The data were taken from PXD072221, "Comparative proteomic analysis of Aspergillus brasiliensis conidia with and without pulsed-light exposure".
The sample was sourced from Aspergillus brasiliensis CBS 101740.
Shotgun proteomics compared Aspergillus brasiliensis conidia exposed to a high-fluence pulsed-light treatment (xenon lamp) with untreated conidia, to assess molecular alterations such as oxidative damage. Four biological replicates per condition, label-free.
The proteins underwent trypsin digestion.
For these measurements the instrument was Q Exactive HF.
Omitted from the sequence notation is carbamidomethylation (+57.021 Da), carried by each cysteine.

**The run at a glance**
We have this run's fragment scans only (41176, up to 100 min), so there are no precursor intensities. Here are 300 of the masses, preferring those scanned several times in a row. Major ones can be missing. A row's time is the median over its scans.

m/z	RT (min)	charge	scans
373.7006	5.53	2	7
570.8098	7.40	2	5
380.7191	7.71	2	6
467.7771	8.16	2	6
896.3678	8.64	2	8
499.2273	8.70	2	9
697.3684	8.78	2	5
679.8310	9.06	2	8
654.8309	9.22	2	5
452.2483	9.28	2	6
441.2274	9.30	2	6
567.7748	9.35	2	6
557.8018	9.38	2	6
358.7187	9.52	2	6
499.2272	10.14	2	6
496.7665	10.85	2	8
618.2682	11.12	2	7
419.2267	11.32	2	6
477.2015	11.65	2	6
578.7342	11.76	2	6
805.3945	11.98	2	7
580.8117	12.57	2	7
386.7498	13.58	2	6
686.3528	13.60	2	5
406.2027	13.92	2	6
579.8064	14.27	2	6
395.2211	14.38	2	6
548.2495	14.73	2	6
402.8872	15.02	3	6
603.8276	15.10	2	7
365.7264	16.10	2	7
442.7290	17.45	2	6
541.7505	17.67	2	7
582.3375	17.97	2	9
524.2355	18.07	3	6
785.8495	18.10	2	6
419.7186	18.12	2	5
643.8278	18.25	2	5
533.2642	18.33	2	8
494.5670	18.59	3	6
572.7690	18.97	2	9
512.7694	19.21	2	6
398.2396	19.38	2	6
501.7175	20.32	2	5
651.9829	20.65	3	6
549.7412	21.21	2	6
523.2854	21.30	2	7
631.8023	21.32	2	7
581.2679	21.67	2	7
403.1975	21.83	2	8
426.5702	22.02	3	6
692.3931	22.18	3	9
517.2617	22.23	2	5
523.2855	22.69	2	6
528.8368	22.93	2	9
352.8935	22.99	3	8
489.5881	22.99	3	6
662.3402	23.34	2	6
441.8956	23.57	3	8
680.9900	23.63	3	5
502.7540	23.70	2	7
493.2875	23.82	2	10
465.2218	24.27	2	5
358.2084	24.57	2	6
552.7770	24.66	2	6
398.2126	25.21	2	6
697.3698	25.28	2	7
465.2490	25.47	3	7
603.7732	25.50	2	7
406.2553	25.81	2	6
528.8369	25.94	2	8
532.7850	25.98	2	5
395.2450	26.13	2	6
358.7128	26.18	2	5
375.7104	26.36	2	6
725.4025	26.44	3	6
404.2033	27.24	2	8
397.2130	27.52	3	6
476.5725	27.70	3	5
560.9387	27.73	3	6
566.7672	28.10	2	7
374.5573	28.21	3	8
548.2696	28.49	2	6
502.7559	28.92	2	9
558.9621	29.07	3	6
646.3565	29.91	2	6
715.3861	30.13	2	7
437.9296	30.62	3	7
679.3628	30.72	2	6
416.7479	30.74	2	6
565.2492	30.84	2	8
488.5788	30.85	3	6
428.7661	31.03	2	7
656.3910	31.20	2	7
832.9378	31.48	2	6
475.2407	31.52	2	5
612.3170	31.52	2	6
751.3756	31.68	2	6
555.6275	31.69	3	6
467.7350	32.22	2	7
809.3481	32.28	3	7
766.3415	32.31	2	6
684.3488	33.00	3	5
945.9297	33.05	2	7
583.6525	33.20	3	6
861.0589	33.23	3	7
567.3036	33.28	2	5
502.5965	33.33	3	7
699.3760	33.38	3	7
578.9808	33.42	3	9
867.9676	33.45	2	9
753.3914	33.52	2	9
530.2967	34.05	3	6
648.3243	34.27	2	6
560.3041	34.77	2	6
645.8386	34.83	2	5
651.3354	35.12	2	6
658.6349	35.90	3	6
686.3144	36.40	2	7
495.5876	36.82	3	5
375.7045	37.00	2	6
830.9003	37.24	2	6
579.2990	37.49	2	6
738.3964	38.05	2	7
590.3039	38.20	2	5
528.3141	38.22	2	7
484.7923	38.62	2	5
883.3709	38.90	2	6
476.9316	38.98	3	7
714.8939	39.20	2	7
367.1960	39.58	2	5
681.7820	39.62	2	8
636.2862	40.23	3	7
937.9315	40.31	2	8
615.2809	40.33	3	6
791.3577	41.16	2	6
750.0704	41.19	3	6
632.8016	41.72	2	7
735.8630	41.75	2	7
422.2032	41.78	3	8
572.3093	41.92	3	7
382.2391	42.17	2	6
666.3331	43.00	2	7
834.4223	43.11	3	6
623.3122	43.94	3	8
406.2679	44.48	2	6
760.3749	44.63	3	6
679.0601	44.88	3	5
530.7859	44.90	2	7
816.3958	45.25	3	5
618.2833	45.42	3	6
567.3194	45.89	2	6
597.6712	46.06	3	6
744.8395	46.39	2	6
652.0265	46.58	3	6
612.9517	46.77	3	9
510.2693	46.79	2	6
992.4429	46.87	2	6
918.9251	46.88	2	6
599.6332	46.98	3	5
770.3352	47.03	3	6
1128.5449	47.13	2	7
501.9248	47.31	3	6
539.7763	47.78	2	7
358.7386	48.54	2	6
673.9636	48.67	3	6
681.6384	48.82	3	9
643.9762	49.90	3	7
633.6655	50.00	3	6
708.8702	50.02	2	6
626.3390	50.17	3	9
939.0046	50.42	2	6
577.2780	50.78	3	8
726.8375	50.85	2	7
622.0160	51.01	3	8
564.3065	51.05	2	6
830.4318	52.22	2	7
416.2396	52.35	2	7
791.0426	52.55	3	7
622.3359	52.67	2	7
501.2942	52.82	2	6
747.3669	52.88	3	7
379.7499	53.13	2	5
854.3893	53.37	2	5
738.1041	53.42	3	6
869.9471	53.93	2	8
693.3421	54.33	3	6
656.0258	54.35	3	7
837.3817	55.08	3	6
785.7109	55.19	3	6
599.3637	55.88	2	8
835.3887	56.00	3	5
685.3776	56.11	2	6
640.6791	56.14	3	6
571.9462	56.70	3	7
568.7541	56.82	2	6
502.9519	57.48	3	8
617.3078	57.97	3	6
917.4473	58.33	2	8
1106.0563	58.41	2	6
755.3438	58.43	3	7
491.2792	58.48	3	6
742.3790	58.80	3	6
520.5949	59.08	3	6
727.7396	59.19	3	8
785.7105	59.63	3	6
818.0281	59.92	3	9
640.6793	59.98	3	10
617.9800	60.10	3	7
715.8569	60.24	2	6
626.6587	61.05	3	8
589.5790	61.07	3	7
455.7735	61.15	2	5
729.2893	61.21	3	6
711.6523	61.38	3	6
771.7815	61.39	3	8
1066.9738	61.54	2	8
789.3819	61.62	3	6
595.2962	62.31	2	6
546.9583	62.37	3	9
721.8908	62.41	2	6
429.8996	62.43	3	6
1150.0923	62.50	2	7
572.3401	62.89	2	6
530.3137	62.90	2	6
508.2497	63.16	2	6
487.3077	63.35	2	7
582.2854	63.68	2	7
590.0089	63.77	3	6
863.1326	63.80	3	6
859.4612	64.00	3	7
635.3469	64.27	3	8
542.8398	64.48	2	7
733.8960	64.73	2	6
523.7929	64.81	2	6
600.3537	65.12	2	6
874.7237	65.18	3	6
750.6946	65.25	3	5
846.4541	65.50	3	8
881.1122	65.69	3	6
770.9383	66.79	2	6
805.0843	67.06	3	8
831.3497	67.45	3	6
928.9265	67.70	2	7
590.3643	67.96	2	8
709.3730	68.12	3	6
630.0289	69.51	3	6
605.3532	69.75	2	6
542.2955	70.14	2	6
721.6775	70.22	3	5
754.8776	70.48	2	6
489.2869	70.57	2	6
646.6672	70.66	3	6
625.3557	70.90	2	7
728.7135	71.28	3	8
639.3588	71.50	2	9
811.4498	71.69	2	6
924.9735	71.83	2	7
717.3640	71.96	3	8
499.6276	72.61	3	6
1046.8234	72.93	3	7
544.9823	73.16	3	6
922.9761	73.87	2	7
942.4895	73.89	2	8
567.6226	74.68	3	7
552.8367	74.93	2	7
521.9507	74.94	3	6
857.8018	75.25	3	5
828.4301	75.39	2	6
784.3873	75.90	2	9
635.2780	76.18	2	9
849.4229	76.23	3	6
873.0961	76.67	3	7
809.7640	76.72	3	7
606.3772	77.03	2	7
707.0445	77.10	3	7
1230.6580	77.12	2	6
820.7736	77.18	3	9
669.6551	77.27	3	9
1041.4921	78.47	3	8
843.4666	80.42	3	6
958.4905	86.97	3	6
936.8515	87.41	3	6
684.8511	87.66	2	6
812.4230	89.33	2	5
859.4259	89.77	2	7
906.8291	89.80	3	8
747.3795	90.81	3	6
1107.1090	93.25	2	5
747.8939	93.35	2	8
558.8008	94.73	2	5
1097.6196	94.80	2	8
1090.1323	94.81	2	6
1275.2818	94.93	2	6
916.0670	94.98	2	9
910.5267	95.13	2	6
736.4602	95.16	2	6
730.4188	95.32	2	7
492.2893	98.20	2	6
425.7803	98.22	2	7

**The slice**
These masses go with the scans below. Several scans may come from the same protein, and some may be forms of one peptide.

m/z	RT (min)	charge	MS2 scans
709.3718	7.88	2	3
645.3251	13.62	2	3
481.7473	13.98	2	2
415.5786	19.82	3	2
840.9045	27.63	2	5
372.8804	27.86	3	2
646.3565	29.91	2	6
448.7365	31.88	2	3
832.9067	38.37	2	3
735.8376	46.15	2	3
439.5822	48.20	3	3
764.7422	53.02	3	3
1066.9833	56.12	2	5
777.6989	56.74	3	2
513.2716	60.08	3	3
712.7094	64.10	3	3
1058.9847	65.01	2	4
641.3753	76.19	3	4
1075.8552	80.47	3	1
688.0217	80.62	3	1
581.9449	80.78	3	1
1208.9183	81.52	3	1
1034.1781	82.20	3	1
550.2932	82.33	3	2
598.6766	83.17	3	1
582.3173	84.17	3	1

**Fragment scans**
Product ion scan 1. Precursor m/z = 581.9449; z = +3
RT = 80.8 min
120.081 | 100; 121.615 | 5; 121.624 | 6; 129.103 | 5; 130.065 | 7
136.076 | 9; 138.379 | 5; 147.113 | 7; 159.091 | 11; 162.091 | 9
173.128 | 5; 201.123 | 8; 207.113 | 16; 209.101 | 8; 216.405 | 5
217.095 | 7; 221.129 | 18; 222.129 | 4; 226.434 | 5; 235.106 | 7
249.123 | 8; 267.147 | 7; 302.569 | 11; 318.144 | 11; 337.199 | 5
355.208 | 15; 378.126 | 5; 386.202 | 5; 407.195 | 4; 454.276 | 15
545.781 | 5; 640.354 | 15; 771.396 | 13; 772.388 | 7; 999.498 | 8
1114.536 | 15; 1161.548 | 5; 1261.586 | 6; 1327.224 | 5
Leading candidate: FSTFFDDLMWVHAK - very high, 99%
From: Cholesterol oxidase (ASPBRDRAFT_204420, A0A1L9URA2)
Peak identities:
mz,ion
147.113,y1
355.208,y3
454.276,y4
640.354,y5
771.396,y6
386.202,y6++
999.498,y8
1114.536,y9
1261.586,y10
235.106,b2
129.103,y1-H2O
201.123,y2-NH3
337.199,y3-H2O
217.095,b2-H2O
318.144,b3-H2O
207.113,a2
209.101,internal HA
221.129,internal TF-CO
249.123,internal TF
378.126,internal FDD
120.081,imm. F
159.091,imm. W

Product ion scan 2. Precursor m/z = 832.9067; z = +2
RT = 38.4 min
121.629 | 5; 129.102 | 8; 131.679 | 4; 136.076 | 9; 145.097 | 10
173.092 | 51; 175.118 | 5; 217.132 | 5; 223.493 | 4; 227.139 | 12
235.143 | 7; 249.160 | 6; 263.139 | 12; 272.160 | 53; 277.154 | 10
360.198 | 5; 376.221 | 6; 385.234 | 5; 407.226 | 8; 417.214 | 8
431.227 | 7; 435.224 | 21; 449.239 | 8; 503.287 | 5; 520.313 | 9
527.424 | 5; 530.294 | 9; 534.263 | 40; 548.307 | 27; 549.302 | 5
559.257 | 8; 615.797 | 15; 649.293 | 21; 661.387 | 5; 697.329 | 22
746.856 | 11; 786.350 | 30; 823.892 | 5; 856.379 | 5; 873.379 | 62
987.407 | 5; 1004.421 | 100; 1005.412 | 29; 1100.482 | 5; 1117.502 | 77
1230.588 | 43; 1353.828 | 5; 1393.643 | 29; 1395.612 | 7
Leading candidate: TAVYLIMSHDSSQGR - very high, 99%
From: Cholesterol oxidase (ASPBRDRAFT_204420, A0A1L9URA2)
Peak identities:
mz,ion
175.118,y1
360.198,y3
534.263,y5
649.293,y6
786.350,y7
873.379,y8
1004.421,y9
1117.502,y10
559.257,y10++
1230.588,y11
615.797,y11++
1393.643,y12
697.329,y12++
746.856,y13++
173.092,b2
272.160,b3
435.224,b4
548.307,b5
661.387,b6
1100.482,y10-NH3
417.214,b4-H2O
530.294,b5-H2O
145.097,a2
407.226,a4
520.313,a5
823.892,precursor-H2O++
235.143,internal VY-CO
249.160,internal YL-CO
263.139,internal VY
277.154,internal YL
376.221,internal VYL
136.076,imm. Y

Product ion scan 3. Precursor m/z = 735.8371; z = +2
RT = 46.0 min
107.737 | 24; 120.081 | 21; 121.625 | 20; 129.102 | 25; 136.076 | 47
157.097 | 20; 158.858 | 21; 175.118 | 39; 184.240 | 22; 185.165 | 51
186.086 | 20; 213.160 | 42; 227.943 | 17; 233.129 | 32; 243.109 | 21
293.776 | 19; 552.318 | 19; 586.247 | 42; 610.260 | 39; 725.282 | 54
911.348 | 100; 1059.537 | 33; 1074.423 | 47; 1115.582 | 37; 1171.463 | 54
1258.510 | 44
Leading candidate: LVSPYWDCTSSR - very high, 99%
From: Cholesterol oxidase (ASPBRDRAFT_204420, A0A1L9URA2)
Peak identities:
mz,ion
175.118,y1
610.260,y5
725.282,y6
1074.423,y8
1171.463,y9
586.247,y9++
1258.510,y10
213.160,b2
185.165,a2
136.076,imm. Y

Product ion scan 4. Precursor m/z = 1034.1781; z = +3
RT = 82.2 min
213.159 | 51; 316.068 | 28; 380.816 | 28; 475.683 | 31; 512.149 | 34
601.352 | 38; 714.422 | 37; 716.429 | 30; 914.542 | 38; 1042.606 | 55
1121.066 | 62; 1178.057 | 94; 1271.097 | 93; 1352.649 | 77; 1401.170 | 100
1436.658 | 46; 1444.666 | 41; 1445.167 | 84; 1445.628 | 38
Leading candidate: LVSPYWDCTSSRNDTYIQSLLNQALR - high, 90%
From: Cholesterol oxidase (ASPBRDRAFT_204420, A0A1L9URA2)
Peak identities:
mz,ion
601.352,y5
714.422,y6
914.542,y8
1042.606,y9
1178.057,y20++
1271.097,y21++
1352.649,y22++
1401.170,y23++
1444.666,y24++
213.159,b2
1445.167,y24++ 13C

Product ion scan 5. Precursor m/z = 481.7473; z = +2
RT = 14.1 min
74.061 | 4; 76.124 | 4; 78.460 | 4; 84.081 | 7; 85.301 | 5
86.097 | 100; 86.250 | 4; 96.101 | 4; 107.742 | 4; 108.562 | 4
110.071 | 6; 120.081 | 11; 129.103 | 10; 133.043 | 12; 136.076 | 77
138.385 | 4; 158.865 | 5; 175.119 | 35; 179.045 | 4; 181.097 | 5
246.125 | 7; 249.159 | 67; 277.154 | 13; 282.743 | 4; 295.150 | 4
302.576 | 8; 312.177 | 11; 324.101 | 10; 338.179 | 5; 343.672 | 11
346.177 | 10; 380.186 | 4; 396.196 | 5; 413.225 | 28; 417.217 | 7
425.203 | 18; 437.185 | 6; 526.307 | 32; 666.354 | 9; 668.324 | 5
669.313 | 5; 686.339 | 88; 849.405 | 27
Leading candidate: IYCITHR - very high, 99%
From: Cholesterol oxidase (ASPBRDRAFT_204420, A0A1L9URA2)
Peak identities:
mz,ion
175.119,y1
312.177,y2
413.225,y3
526.307,y4
686.339,y5
343.672,y5++
849.405,y6
425.203,y6++
277.154,b2
437.185,b3
295.150,y2-NH3
396.196,y3-NH3
668.324,y5-H2O
669.313,y5-NH3
249.159,a2
324.101,internal YC
74.061,imm. T
86.097,imm. L/I
110.071,imm. H
133.043,imm. C(cam)
136.076,imm. Y

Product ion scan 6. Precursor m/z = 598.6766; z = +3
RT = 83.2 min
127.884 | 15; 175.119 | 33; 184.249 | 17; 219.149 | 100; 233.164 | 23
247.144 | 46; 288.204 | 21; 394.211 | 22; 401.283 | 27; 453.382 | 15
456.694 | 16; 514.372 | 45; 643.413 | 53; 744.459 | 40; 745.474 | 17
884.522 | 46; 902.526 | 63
Leading candidate: FVFLGAGSIGTTEILLR - very high, 99%
From: Cholesterol oxidase (ASPBRDRAFT_204420, A0A1L9URA2)
Peak identities:
mz,ion
175.119,y1
288.204,y2
401.283,y3
514.372,y4
643.413,y5
744.459,y6
902.526,y8
247.144,b2
394.211,b3
884.522,y8-H2O
219.149,a2

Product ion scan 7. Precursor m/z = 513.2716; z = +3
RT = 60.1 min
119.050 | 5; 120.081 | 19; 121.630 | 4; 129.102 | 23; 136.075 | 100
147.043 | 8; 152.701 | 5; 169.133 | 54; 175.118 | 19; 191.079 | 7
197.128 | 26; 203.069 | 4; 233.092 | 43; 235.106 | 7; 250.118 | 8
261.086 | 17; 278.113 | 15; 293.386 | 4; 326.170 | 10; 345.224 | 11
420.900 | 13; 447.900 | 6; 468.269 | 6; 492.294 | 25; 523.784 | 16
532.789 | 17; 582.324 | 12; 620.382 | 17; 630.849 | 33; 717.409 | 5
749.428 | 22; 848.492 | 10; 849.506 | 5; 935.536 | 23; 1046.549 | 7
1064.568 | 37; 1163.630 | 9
Leading candidate: YNPVESVEKFVAR - very high, 99%
From: Cholesterol oxidase (ASPBRDRAFT_204420, A0A1L9URA2)
Peak identities:
mz,ion
175.118,y1
345.224,y3
492.294,y4
620.382,y5
749.428,y6
848.492,y7
935.536,y8
468.269,y8++
1064.568,y9
532.789,y9++
1163.630,y10
582.324,y10++
630.849,y11++
420.900,y11+++
278.113,b2
1046.549,y9-H2O
523.784,y9-H2O++
261.086,b2-NH3
250.118,a2
169.133,internal PV-CO
197.128,internal PV
326.170,internal PVE
120.081,imm. F
136.075,imm. Y

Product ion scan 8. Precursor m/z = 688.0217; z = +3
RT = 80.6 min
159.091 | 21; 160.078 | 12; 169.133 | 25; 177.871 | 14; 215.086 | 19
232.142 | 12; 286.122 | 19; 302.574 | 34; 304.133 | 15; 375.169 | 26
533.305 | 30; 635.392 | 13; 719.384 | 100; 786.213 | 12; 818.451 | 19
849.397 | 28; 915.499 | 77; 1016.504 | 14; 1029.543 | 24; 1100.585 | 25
Leading candidate: MTAAVGGNFIANPVWSTLGR - very high, 99%
From: Cholesterol oxidase (ASPBRDRAFT_204420, A0A1L9URA2)
Peak identities:
mz,ion
232.142,y2
533.305,y5
719.384,y6
818.451,y7
915.499,y8
1029.543,y9
1100.585,y10
304.133,b3
375.169,b4
849.397,b9
215.086,b2-H2O
286.122,b3-H2O
159.091,imm. W

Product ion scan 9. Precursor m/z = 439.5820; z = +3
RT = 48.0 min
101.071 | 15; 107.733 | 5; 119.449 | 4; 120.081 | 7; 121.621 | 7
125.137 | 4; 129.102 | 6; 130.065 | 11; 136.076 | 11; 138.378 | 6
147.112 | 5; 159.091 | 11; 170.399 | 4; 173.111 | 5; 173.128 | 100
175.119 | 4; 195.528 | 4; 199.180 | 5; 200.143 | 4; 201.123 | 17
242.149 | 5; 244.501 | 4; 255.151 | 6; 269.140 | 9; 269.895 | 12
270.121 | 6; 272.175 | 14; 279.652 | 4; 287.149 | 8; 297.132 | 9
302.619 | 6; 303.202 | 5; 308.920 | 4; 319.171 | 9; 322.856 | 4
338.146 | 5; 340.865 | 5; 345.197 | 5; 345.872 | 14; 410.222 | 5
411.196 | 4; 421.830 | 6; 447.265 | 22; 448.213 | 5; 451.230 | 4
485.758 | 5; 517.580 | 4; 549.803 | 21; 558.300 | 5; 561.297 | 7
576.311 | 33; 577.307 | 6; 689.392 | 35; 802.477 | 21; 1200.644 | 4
Leading candidate: SLQWLLESGRK - very high, 99%
From: Cholesterol oxidase (ASPBRDRAFT_204420, A0A1L9URA2)
Peak identities:
mz,ion
147.112,y1
447.265,y4
576.311,y5
689.392,y6
345.197,y6++
802.477,y7
201.123,b2
129.102,y1-H2O
558.300,y5-H2O
279.652,y5-H2O++
549.803,y9-H2O++
577.307,b10-NH3++
173.128,a2
242.149,internal LQ
101.071,imm. Q
159.091,imm. W

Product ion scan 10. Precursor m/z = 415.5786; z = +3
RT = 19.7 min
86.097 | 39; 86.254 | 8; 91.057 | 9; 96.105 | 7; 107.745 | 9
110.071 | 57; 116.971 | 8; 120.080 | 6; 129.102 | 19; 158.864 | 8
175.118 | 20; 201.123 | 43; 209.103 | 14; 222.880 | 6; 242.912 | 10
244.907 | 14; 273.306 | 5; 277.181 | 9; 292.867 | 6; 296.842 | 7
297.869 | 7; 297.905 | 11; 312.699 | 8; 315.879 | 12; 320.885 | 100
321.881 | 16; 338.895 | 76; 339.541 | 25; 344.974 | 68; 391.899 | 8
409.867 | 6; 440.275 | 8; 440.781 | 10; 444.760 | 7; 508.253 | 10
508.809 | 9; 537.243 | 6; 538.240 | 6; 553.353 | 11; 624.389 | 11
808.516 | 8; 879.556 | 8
Leading candidate: DIHAALAHIRK - very high, 99%
From: Cholesterol oxidase (ASPBRDRAFT_204420, A0A1L9URA2)
Peak identities:
mz,ion
553.353,y4
277.181,y4++
624.389,y5
312.699,y5++
808.516,y7
879.556,y8
440.275,y8++
508.809,y9++
339.541,y9+++
508.253,b5
129.102,y1-H2O
201.123,a2
86.097,imm. L/I
110.071,imm. H

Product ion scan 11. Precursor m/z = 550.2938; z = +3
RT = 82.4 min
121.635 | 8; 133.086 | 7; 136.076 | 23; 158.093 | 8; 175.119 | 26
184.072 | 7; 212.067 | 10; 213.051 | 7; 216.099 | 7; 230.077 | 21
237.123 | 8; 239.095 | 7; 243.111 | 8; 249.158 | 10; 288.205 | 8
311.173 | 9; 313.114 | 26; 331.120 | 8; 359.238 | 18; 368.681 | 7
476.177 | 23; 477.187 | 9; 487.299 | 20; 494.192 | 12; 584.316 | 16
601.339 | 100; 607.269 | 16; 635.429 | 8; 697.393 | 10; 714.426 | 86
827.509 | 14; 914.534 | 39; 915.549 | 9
Relative to scan 4, this peptide measures about 1451.65 Da lighter. Shared peaks include that scan's y5, y6 and y8.
Leading candidate: NDTYIQSLLNQALR - very high, 99%
From: Cholesterol oxidase (ASPBRDRAFT_204420, A0A1L9URA2)
Peak identities:
mz,ion
175.119,y1
288.205,y2
359.238,y3
487.299,y4
601.339,y5
714.426,y6
827.509,y7
914.534,y8
230.077,b2
331.120,b3
494.192,b4
607.269,b5
158.093,y1-NH3
584.316,y5-NH3
697.393,y6-NH3
212.067,b2-H2O
213.051,b2-NH3
313.114,b3-H2O
476.177,b4-H2O
216.099,internal QS
243.111,internal NQ
136.076,imm. Y

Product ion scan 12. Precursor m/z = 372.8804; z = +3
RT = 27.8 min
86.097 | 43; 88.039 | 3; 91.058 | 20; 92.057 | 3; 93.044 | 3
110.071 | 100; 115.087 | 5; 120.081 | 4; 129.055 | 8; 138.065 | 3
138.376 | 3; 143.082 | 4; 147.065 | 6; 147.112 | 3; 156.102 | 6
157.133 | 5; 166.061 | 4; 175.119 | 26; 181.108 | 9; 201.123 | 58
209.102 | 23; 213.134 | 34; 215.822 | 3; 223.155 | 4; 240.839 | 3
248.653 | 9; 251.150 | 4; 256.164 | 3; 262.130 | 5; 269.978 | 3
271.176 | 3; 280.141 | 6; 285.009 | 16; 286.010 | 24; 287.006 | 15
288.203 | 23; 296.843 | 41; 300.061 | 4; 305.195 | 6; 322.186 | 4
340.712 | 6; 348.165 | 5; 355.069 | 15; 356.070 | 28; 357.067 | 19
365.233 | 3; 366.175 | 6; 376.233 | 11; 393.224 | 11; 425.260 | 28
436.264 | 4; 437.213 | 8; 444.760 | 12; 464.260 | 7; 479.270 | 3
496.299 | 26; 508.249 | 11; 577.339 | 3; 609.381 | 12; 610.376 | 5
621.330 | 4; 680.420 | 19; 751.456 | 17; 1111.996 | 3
Relative to scan 10, the neutral mass is about 128.09 Da lighter. Recurring here: scan 10's b5. Shifted by that mass, divided by the ion's charge: scan 10's y4 to 425.260 (y3 here), y4++ to 213.134 (y3++ here), y5 to 496.299 (y4 here), y5++ to 248.653 (y4++ here), y7 to 680.420 (y6 here).
Leading candidate: DIHAALAHIR - very high, 99%
From: Cholesterol oxidase (ASPBRDRAFT_204420, A0A1L9URA2)
Peak identities:
mz,ion
175.119,y1
288.203,y2
425.260,y3
213.134,y3++
496.299,y4
248.653,y4++
609.381,y5
305.195,y5++
680.420,y6
340.712,y6++
751.456,y7
376.233,y7++
444.760,y8++
296.843,y8+++
366.175,b3
437.213,b4
508.249,b5
621.330,b6
271.176,y2-NH3
479.270,y4-NH3
348.165,b3-H2O
88.039,a1
201.123,a2
115.087,internal AA-CO
143.082,internal AA
181.108,internal HA-CO
209.102,internal HA
223.155,internal IH-CO
251.150,internal IH
256.164,internal AAL
280.141,internal HAA
322.186,internal IHA
393.224,internal IHAA
86.097,imm. L/I
110.071,imm. H

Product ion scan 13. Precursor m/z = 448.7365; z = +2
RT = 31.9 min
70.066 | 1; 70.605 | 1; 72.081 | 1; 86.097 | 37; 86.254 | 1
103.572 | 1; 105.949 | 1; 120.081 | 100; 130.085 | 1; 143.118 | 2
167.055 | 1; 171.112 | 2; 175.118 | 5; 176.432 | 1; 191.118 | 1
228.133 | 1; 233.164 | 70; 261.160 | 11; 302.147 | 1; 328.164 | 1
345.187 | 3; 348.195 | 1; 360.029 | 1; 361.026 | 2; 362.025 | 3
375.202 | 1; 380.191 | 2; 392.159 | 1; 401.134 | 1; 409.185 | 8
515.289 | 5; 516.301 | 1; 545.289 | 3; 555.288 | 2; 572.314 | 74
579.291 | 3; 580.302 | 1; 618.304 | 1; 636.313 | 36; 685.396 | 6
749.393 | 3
Leading candidate: FLGGISM[+15.9949]R - very high, 99%
From: Cholesterol oxidase (ASPBRDRAFT_204420, A0A1L9URA2)
Peak identities:
mz,ion
175.118,y1
409.185,y3
579.291,y5
636.313,y6
749.393,y7
261.160,b2
375.202,b4
345.187,y3-CH4SO
392.159,y3-NH3
515.289,y5-CH4SO
572.314,y6-CH4SO
618.304,y6-H2O
685.396,y7-CH4SO
233.164,a2
143.118,internal LG-CO
171.112,internal LG
228.133,internal LGG
86.097,imm. L/I
120.081,imm. F

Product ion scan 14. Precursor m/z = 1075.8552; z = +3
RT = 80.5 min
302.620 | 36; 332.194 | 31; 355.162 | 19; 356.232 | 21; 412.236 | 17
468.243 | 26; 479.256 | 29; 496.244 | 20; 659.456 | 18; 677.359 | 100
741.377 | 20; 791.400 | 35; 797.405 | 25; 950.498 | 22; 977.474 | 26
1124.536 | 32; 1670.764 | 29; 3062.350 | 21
Leading candidate: EVTPSSTIPLTASDGVTTNM[+15.9949]VMWNPTFQGK - very low, 30%; EVTPSSTIPLTASDGVTTNMVM[+15.9949]WNPTFQGK - very low, 30%
The peaks do not settle the modification site.
From: Cholesterol oxidase (ASPBRDRAFT_204420, A0A1L9URA2), if the peptide is right
Peak identities, taking the likeliest candidate:
mz,ion
332.194,y3
479.256,y4
677.359,y6
791.400,y7
977.474,y8
1670.764,y14
496.244,b5-H2O
797.405,b8-H2O
3062.350,b29-NH3

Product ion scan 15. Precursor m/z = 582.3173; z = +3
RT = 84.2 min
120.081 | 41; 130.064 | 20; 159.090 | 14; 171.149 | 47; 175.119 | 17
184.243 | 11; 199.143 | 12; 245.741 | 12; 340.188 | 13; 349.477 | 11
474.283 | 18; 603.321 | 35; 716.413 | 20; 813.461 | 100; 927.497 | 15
Leading candidate: VVNSASFLNPLELWR - very high, 99%
From: Cholesterol oxidase (ASPBRDRAFT_204420, A0A1L9URA2)
Peak identities:
mz,ion
175.119,y1
474.283,y3
603.321,y4
716.413,y5
813.461,y6
927.497,y7
199.143,b2
171.149,a2
340.188,internal PLE
120.081,imm. F
159.090,imm. W

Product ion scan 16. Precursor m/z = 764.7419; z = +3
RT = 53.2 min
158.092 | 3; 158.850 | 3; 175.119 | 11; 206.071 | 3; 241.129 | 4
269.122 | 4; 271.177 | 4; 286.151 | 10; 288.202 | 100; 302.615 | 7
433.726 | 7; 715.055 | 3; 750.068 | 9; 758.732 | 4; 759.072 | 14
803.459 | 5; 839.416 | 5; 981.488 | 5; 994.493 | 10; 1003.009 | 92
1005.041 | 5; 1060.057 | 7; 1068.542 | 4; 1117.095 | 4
Leading candidate: REPTPERPVGPCITSVLDLR - high, 90%
From: Cholesterol oxidase (ASPBRDRAFT_204420, A0A1L9URA2)
Peak identities:
mz,ion
175.119,y1
288.202,y2
803.459,y7
1068.542,y19++
286.151,b2
433.726,b7++
839.416,b15++
1003.009,b18++
158.092,y1-NH3
271.177,y2-NH3
269.122,b2-NH3
994.493,b18-NH3++
758.732,precursor-H2O+++
759.072,precursor-NH3+++

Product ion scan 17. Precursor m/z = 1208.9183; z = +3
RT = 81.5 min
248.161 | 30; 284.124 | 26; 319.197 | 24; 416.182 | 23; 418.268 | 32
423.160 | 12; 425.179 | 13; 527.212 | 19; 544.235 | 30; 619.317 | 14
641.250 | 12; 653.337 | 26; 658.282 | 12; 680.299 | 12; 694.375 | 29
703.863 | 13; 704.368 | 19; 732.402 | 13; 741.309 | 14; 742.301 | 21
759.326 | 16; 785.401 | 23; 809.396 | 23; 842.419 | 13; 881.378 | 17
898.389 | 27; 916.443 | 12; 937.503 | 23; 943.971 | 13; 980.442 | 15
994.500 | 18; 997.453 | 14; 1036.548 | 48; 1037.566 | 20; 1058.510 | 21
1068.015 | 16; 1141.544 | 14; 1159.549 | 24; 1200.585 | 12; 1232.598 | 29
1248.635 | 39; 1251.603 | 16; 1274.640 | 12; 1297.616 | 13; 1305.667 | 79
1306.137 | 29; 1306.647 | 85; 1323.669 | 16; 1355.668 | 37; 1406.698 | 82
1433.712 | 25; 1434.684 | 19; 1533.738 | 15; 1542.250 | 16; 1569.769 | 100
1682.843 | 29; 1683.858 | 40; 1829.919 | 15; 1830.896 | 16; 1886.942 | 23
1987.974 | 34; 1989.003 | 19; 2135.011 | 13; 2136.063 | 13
Leading candidate: ATENQNTGVVFSEIM[+15.9949]TGFIYTGPDVKDFEVATK - very high, 99%
From: Cholesterol oxidase (ASPBRDRAFT_204420, A0A1L9URA2)
Peak identities:
mz,ion
248.161,y2
319.197,y3
418.268,y4
694.375,y6
809.396,y7
937.503,y8
1036.548,y9
1248.635,y11
1305.667,y12
653.337,y12++
1406.698,y13
703.863,y13++
1569.769,y14
785.401,y14++
1682.843,y15
1829.919,y16
1886.942,y17
943.971,y17++
1987.974,y18
994.500,y18++
2135.011,y19
1068.015,y19++
1232.598,y22++
1306.137,y23++
1355.668,y24++
1433.712,y26++
416.182,b4
544.235,b5
658.282,b6
759.326,b7
1297.616,y23-NH3++
1323.669,y24-CH4SO++
284.124,b3-H2O
527.212,b5-NH3
641.250,b6-NH3
741.309,b7-H2O
742.301,b7-NH3
898.389,b9-NH3
997.453,b10-NH3
704.368,y13++ 13C
1306.647,y23++ 13C
1683.858,y15 13C

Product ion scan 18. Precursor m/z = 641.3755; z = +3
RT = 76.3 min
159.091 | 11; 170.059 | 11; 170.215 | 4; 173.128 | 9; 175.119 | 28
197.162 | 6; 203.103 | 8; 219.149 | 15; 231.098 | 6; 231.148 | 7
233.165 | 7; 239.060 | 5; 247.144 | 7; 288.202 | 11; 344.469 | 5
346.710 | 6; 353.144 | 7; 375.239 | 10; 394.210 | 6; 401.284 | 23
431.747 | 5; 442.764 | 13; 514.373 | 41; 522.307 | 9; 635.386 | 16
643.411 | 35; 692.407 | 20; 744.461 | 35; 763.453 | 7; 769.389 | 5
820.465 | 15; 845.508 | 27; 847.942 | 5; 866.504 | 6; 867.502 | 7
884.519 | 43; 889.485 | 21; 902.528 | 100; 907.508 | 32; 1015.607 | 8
Relative to scan 6, the neutral mass is about 128.10 Da heavier. Shared peaks include that scan's y1, y2, y3, y4, y5, y6 and y8. Moved by the same mass: that scan's b2 to 375.239 (b3 here), b3 to 522.307 (b4 here).
Leading candidate: KFVFLGAGSIGTTEILLR - very high, 99%
From: Cholesterol oxidase (ASPBRDRAFT_204420, A0A1L9URA2)
Peak identities:
mz,ion
175.119,y1
288.202,y2
401.284,y3
514.373,y4
643.411,y5
744.461,y6
845.508,y7
902.528,y8
1015.607,y9
375.239,b3
522.307,b4
635.386,b5
692.407,b6
346.710,b6++
763.453,b7
820.465,b8
907.508,b9
884.519,y8-H2O
442.764,y8-H2O++
889.485,b9-H2O
203.103,internal TT
219.149,internal FV-CO
231.098,internal TE
247.144,internal FV
394.210,internal FVF

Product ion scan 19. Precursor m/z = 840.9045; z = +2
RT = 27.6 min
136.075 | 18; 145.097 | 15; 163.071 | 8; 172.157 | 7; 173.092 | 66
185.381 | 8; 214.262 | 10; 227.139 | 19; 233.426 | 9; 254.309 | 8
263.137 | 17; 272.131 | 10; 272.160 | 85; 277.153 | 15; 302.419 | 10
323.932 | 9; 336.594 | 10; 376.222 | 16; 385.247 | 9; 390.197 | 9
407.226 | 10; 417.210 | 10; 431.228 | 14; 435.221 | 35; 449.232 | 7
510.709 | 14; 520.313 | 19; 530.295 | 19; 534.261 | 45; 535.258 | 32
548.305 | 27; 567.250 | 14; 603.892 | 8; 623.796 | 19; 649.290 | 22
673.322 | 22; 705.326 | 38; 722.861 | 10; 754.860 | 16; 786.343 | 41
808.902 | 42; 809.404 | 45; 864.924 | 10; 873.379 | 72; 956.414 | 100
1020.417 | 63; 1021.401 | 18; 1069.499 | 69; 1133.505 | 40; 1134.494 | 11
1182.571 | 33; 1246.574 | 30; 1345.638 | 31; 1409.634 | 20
Relative to scan 2, the neutral mass is about 16.00 Da heavier. Shared peaks include scan 2's b2, b3, b4, b5, y5, y6, y7 and y8. Moved by the same mass, divided by the ion's charge: that scan's y9 to 1020.417, y10 to 1133.505, y10++ to 567.250, y11 to 1246.574, y11++ to 623.796.
Leading candidate: TAVYLIM[+15.9949]SHDSSQGR - very high, 99%
From: Cholesterol oxidase (ASPBRDRAFT_204420, A0A1L9URA2)
Peak identities:
mz,ion
534.261,y5
649.290,y6
786.343,y7
873.379,y8
1020.417,y9
510.709,y9++
1133.505,y10
567.250,y10++
1246.574,y11
623.796,y11++
1409.634,y12
705.326,y12++
754.860,y13++
173.092,b2
272.160,b3
435.221,b4
548.305,b5
956.414,y9-CH4SO
1069.499,y10-CH4SO
1345.638,y12-CH4SO
673.322,y12-CH4SO++
722.861,y13-CH4SO++
417.210,b4-H2O
530.295,b5-H2O
145.097,a2
407.226,a4
520.313,a5
808.902,precursor-CH4SO++
263.137,internal VY
277.153,internal YL
376.222,internal VYL
136.075,imm. Y
809.404,precursor-CH4SO++ 13C

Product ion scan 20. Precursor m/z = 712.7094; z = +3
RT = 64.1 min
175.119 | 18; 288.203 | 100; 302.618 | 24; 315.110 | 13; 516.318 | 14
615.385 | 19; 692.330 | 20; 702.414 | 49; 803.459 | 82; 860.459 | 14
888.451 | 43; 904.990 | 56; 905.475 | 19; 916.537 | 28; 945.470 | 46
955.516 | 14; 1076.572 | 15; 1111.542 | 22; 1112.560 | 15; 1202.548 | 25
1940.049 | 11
Relative to scan 16, the neutral mass is about 156.10 Da lighter. Recurring here: that scan's y1, y2 and y7.
Leading candidate: EPTPERPVGPCITSVLDLR - very high, 99%
From: Cholesterol oxidase (ASPBRDRAFT_204420, A0A1L9URA2)
Peak identities:
mz,ion
175.119,y1
288.203,y2
516.318,y4
615.385,y5
702.414,y6
803.459,y7
916.537,y8
1076.572,y9
904.990,y16++
955.516,y17++
692.330,b6-H2O
888.451,b8-H2O
945.470,b9-H2O
1202.548,b11-H2O
315.110,internal GPC

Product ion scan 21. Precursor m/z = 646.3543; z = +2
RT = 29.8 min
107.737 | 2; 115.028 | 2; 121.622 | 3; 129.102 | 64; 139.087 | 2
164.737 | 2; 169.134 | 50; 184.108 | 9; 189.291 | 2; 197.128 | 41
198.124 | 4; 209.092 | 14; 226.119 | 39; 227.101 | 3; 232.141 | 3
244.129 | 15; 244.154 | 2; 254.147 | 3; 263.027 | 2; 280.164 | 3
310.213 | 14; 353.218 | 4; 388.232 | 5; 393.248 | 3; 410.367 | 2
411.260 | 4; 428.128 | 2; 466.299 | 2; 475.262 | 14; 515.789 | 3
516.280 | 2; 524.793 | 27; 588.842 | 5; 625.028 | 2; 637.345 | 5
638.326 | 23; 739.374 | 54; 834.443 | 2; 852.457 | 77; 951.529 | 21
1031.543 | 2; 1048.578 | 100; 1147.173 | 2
Leading candidate: DKPVLTYSGVGR - very high, 99%
From: Cholesterol oxidase (ASPBRDRAFT_204420, A0A1L9URA2)
Peak identities:
mz,ion
232.141,y2
388.232,y4
475.262,y5
638.326,y6
739.374,y7
852.457,y8
951.529,y9
1048.578,y10
524.793,y10++
588.842,y11++
244.129,b2
834.443,y8-H2O
515.789,y10-H2O++
516.280,y10-NH3++
226.119,b2-H2O
227.101,b2-NH3
637.345,precursor-H2O++
169.134,internal PV-CO
197.128,internal PV
310.213,internal PVL
411.260,internal PVLT

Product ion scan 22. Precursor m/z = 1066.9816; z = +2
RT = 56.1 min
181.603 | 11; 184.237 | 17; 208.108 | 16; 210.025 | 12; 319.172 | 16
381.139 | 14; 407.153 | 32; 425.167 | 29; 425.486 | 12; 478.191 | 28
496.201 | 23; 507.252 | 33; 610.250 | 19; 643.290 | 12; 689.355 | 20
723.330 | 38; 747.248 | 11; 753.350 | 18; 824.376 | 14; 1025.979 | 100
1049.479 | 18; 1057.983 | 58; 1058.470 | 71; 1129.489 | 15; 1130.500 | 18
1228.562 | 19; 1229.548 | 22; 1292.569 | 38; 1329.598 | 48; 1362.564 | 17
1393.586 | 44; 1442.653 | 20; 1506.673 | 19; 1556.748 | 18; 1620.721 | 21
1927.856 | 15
Leading candidate: QPDTANLTYNFDM[+15.9949]VSTSGR - high, 90%
From: Cholesterol oxidase (ASPBRDRAFT_204420, A0A1L9URA2)
Peak identities:
mz,ion
319.172,y3
507.252,y5
753.350,y7
1129.489,y10
1292.569,y11
1393.586,y12
1506.673,y13
1620.721,y14
689.355,y7-CH4SO
1329.598,y12-CH4SO
208.108,b2-H2O
425.167,b4-NH3
496.201,b5-NH3
610.250,b6-NH3
723.330,b7-NH3
824.376,b8-NH3
1362.564,b12-H2O
1057.983,precursor-H2O++
1058.470,precursor-NH3++
1130.500,y10 13C

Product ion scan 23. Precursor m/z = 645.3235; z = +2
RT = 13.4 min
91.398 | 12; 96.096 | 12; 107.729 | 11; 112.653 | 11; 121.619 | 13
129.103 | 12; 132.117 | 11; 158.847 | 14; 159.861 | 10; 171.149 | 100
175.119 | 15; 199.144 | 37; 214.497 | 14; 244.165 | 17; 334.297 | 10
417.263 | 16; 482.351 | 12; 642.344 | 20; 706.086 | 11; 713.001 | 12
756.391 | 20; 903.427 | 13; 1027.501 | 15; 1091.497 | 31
Leading candidate: VVSTM[+15.9949]NPAETPK - high, 90%
From: Cholesterol oxidase (ASPBRDRAFT_204420, A0A1L9URA2)
Peak identities:
mz,ion
244.165,y2
642.344,y6
756.391,y7
903.427,y8
1091.497,y10
199.144,b2
129.103,y1-H2O
1027.501,y10-CH4SO
171.149,a2

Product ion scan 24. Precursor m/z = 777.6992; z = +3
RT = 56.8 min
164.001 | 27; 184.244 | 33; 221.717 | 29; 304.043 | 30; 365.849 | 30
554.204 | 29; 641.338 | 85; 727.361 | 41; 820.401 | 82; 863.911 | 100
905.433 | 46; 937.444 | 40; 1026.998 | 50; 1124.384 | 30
Leading candidate: QSELM[+15.9949]SWGDNFYRVPQTTR - high, 90%
From: Cholesterol oxidase (ASPBRDRAFT_204420, A0A1L9URA2)
Peak identities:
mz,ion
641.338,y10++
727.361,y12++
820.401,y13++
863.911,y14++

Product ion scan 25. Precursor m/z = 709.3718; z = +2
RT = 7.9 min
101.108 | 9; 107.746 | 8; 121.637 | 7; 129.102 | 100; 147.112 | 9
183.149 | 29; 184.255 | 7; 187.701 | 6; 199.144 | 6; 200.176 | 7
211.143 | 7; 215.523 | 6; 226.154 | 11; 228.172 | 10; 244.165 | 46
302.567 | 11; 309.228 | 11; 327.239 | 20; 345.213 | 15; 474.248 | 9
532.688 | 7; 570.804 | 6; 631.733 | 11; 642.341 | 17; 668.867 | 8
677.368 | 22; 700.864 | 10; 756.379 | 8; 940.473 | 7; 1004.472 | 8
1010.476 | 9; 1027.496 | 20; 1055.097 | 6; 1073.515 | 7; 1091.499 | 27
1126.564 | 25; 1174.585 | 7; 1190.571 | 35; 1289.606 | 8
Compared with scan 23, this peptide measures about 128.10 Da heavier. The peaks in common include that scan's y2, y6, y7 and y10. Moved by the same mass: that scan's b2 to 327.239 (b3 here).
Leading candidate: KVVSTM[+15.9949]NPAETPK - very high, 99%
From: Cholesterol oxidase (ASPBRDRAFT_204420, A0A1L9URA2)
Peak identities:
mz,ion
147.112,y1
244.165,y2
345.213,y3
474.248,y4
642.341,y6
756.379,y7
1004.472,y9
1091.499,y10
1190.571,y11
228.172,b2
327.239,b3
1073.515,b10
1174.585,b11
129.102,y1-H2O
226.154,y2-H2O
940.473,y9-CH4SO
1126.564,y11-CH4SO
211.143,b2-NH3
309.228,b3-H2O
101.108,a1
200.176,a2
677.368,precursor-CH4SO++
700.864,precursor-NH3++
199.144,internal VV

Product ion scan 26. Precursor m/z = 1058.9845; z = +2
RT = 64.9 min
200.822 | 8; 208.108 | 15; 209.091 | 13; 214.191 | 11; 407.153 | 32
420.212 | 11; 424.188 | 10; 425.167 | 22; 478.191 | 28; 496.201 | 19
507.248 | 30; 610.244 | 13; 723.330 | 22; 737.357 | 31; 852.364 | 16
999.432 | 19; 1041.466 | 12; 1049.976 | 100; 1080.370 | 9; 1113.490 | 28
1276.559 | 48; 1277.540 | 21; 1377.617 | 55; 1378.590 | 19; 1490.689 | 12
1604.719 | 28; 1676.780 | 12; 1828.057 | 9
Against scan 22, this peptide measures about 15.99 Da lighter. The peaks in common include scan 22's y5. Moved by the same mass: scan 22's y7 to 737.357, y10 to 1113.490, y11 to 1276.559, y12 to 1377.617, y13 to 1490.689.
Leading candidate: QPDTANLTYNFDMVSTSGR - high, 90%
From: Cholesterol oxidase (ASPBRDRAFT_204420, A0A1L9URA2)
Peak identities:
mz,ion
420.212,y4
507.248,y5
737.357,y7
1113.490,y10
1276.559,y11
1377.617,y12
1490.689,y13
1604.719,y14
208.108,b2-H2O
209.091,b2-NH3
424.188,b4-H2O
425.167,b4-NH3
496.201,b5-NH3
610.244,b6-NH3
723.330,b7-NH3
1049.976,precursor-H2O++

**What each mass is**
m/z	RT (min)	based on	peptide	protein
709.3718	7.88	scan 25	KVVSTM[+15.9949]NPAETPK	Cholesterol oxidase (A0A1L9URA2)
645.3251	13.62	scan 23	VVSTM[+15.9949]NPAETPK	Cholesterol oxidase (A0A1L9URA2)
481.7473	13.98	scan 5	IYCITHR	Cholesterol oxidase (A0A1L9URA2)
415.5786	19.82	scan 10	DIHAALAHIRK	Cholesterol oxidase (A0A1L9URA2)
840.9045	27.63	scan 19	TAVYLIM[+15.9949]SHDSSQGR	Cholesterol oxidase (A0A1L9URA2)
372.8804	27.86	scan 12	DIHAALAHIR	Cholesterol oxidase (A0A1L9URA2)
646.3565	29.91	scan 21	DKPVLTYSGVGR	Cholesterol oxidase (A0A1L9URA2)
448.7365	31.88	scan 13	FLGGISM[+15.9949]R	Cholesterol oxidase (A0A1L9URA2)
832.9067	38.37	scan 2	TAVYLIMSHDSSQGR	Cholesterol oxidase (A0A1L9URA2)
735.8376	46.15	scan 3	LVSPYWDCTSSR	Cholesterol oxidase (A0A1L9URA2)
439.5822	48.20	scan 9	SLQWLLESGRK	Cholesterol oxidase (A0A1L9URA2)
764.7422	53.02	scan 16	REPTPERPVGPCITSVLDLR	Cholesterol oxidase (A0A1L9URA2)
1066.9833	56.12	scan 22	QPDTANLTYNFDM[+15.9949]VSTSGR	Cholesterol oxidase (A0A1L9URA2)
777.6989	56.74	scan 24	QSELM[+15.9949]SWGDNFYRVPQTTR	Cholesterol oxidase (A0A1L9URA2)
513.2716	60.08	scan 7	YNPVESVEKFVAR	Cholesterol oxidase (A0A1L9URA2)
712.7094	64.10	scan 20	EPTPERPVGPCITSVLDLR	Cholesterol oxidase (A0A1L9URA2)
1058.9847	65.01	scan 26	QPDTANLTYNFDMVSTSGR	Cholesterol oxidase (A0A1L9URA2)
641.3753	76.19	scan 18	KFVFLGAGSIGTTEILLR	Cholesterol oxidase (A0A1L9URA2)
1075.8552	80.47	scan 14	EVTPSSTIPLTASDGVTTNM[+15.9949]VMWNPTFQGK (only a guess)	Cholesterol oxidase (A0A1L9URA2), if the peptide is right
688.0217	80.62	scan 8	MTAAVGGNFIANPVWSTLGR	Cholesterol oxidase (A0A1L9URA2)
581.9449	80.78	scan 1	FSTFFDDLMWVHAK	Cholesterol oxidase (A0A1L9URA2)
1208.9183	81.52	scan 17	ATENQNTGVVFSEIM[+15.9949]TGFIYTGPDVKDFEVATK	Cholesterol oxidase (A0A1L9URA2)
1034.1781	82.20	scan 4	LVSPYWDCTSSRNDTYIQSLLNQALR	Cholesterol oxidase (A0A1L9URA2)
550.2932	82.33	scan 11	NDTYIQSLLNQALR	Cholesterol oxidase (A0A1L9URA2)
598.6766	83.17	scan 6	FVFLGAGSIGTTEILLR	Cholesterol oxidase (A0A1L9URA2)
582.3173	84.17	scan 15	VVNSASFLNPLELWR	Cholesterol oxidase (A0A1L9URA2)

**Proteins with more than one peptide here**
- Scans 1, 2, 3, 4, 5, 6, 7, 8, 9, 10, 11, 12, 13, 15, 16, 17, 18, 19, 20, 21, 22, 23, 24, 25 and 26: 23 peptides of Cholesterol oxidase (ASPBRDRAFT_204420, A0A1L9URA2). These scans cover residues 277-295, 375-406, 445-464, 503-515, 532-546, 552-563, 577-596, 712-744, 806-824, 833-847, 1003-1009, 1028-1050, 1109-1134 and 1177-1195 of its 1305 residues. Scan 14 may belong here too.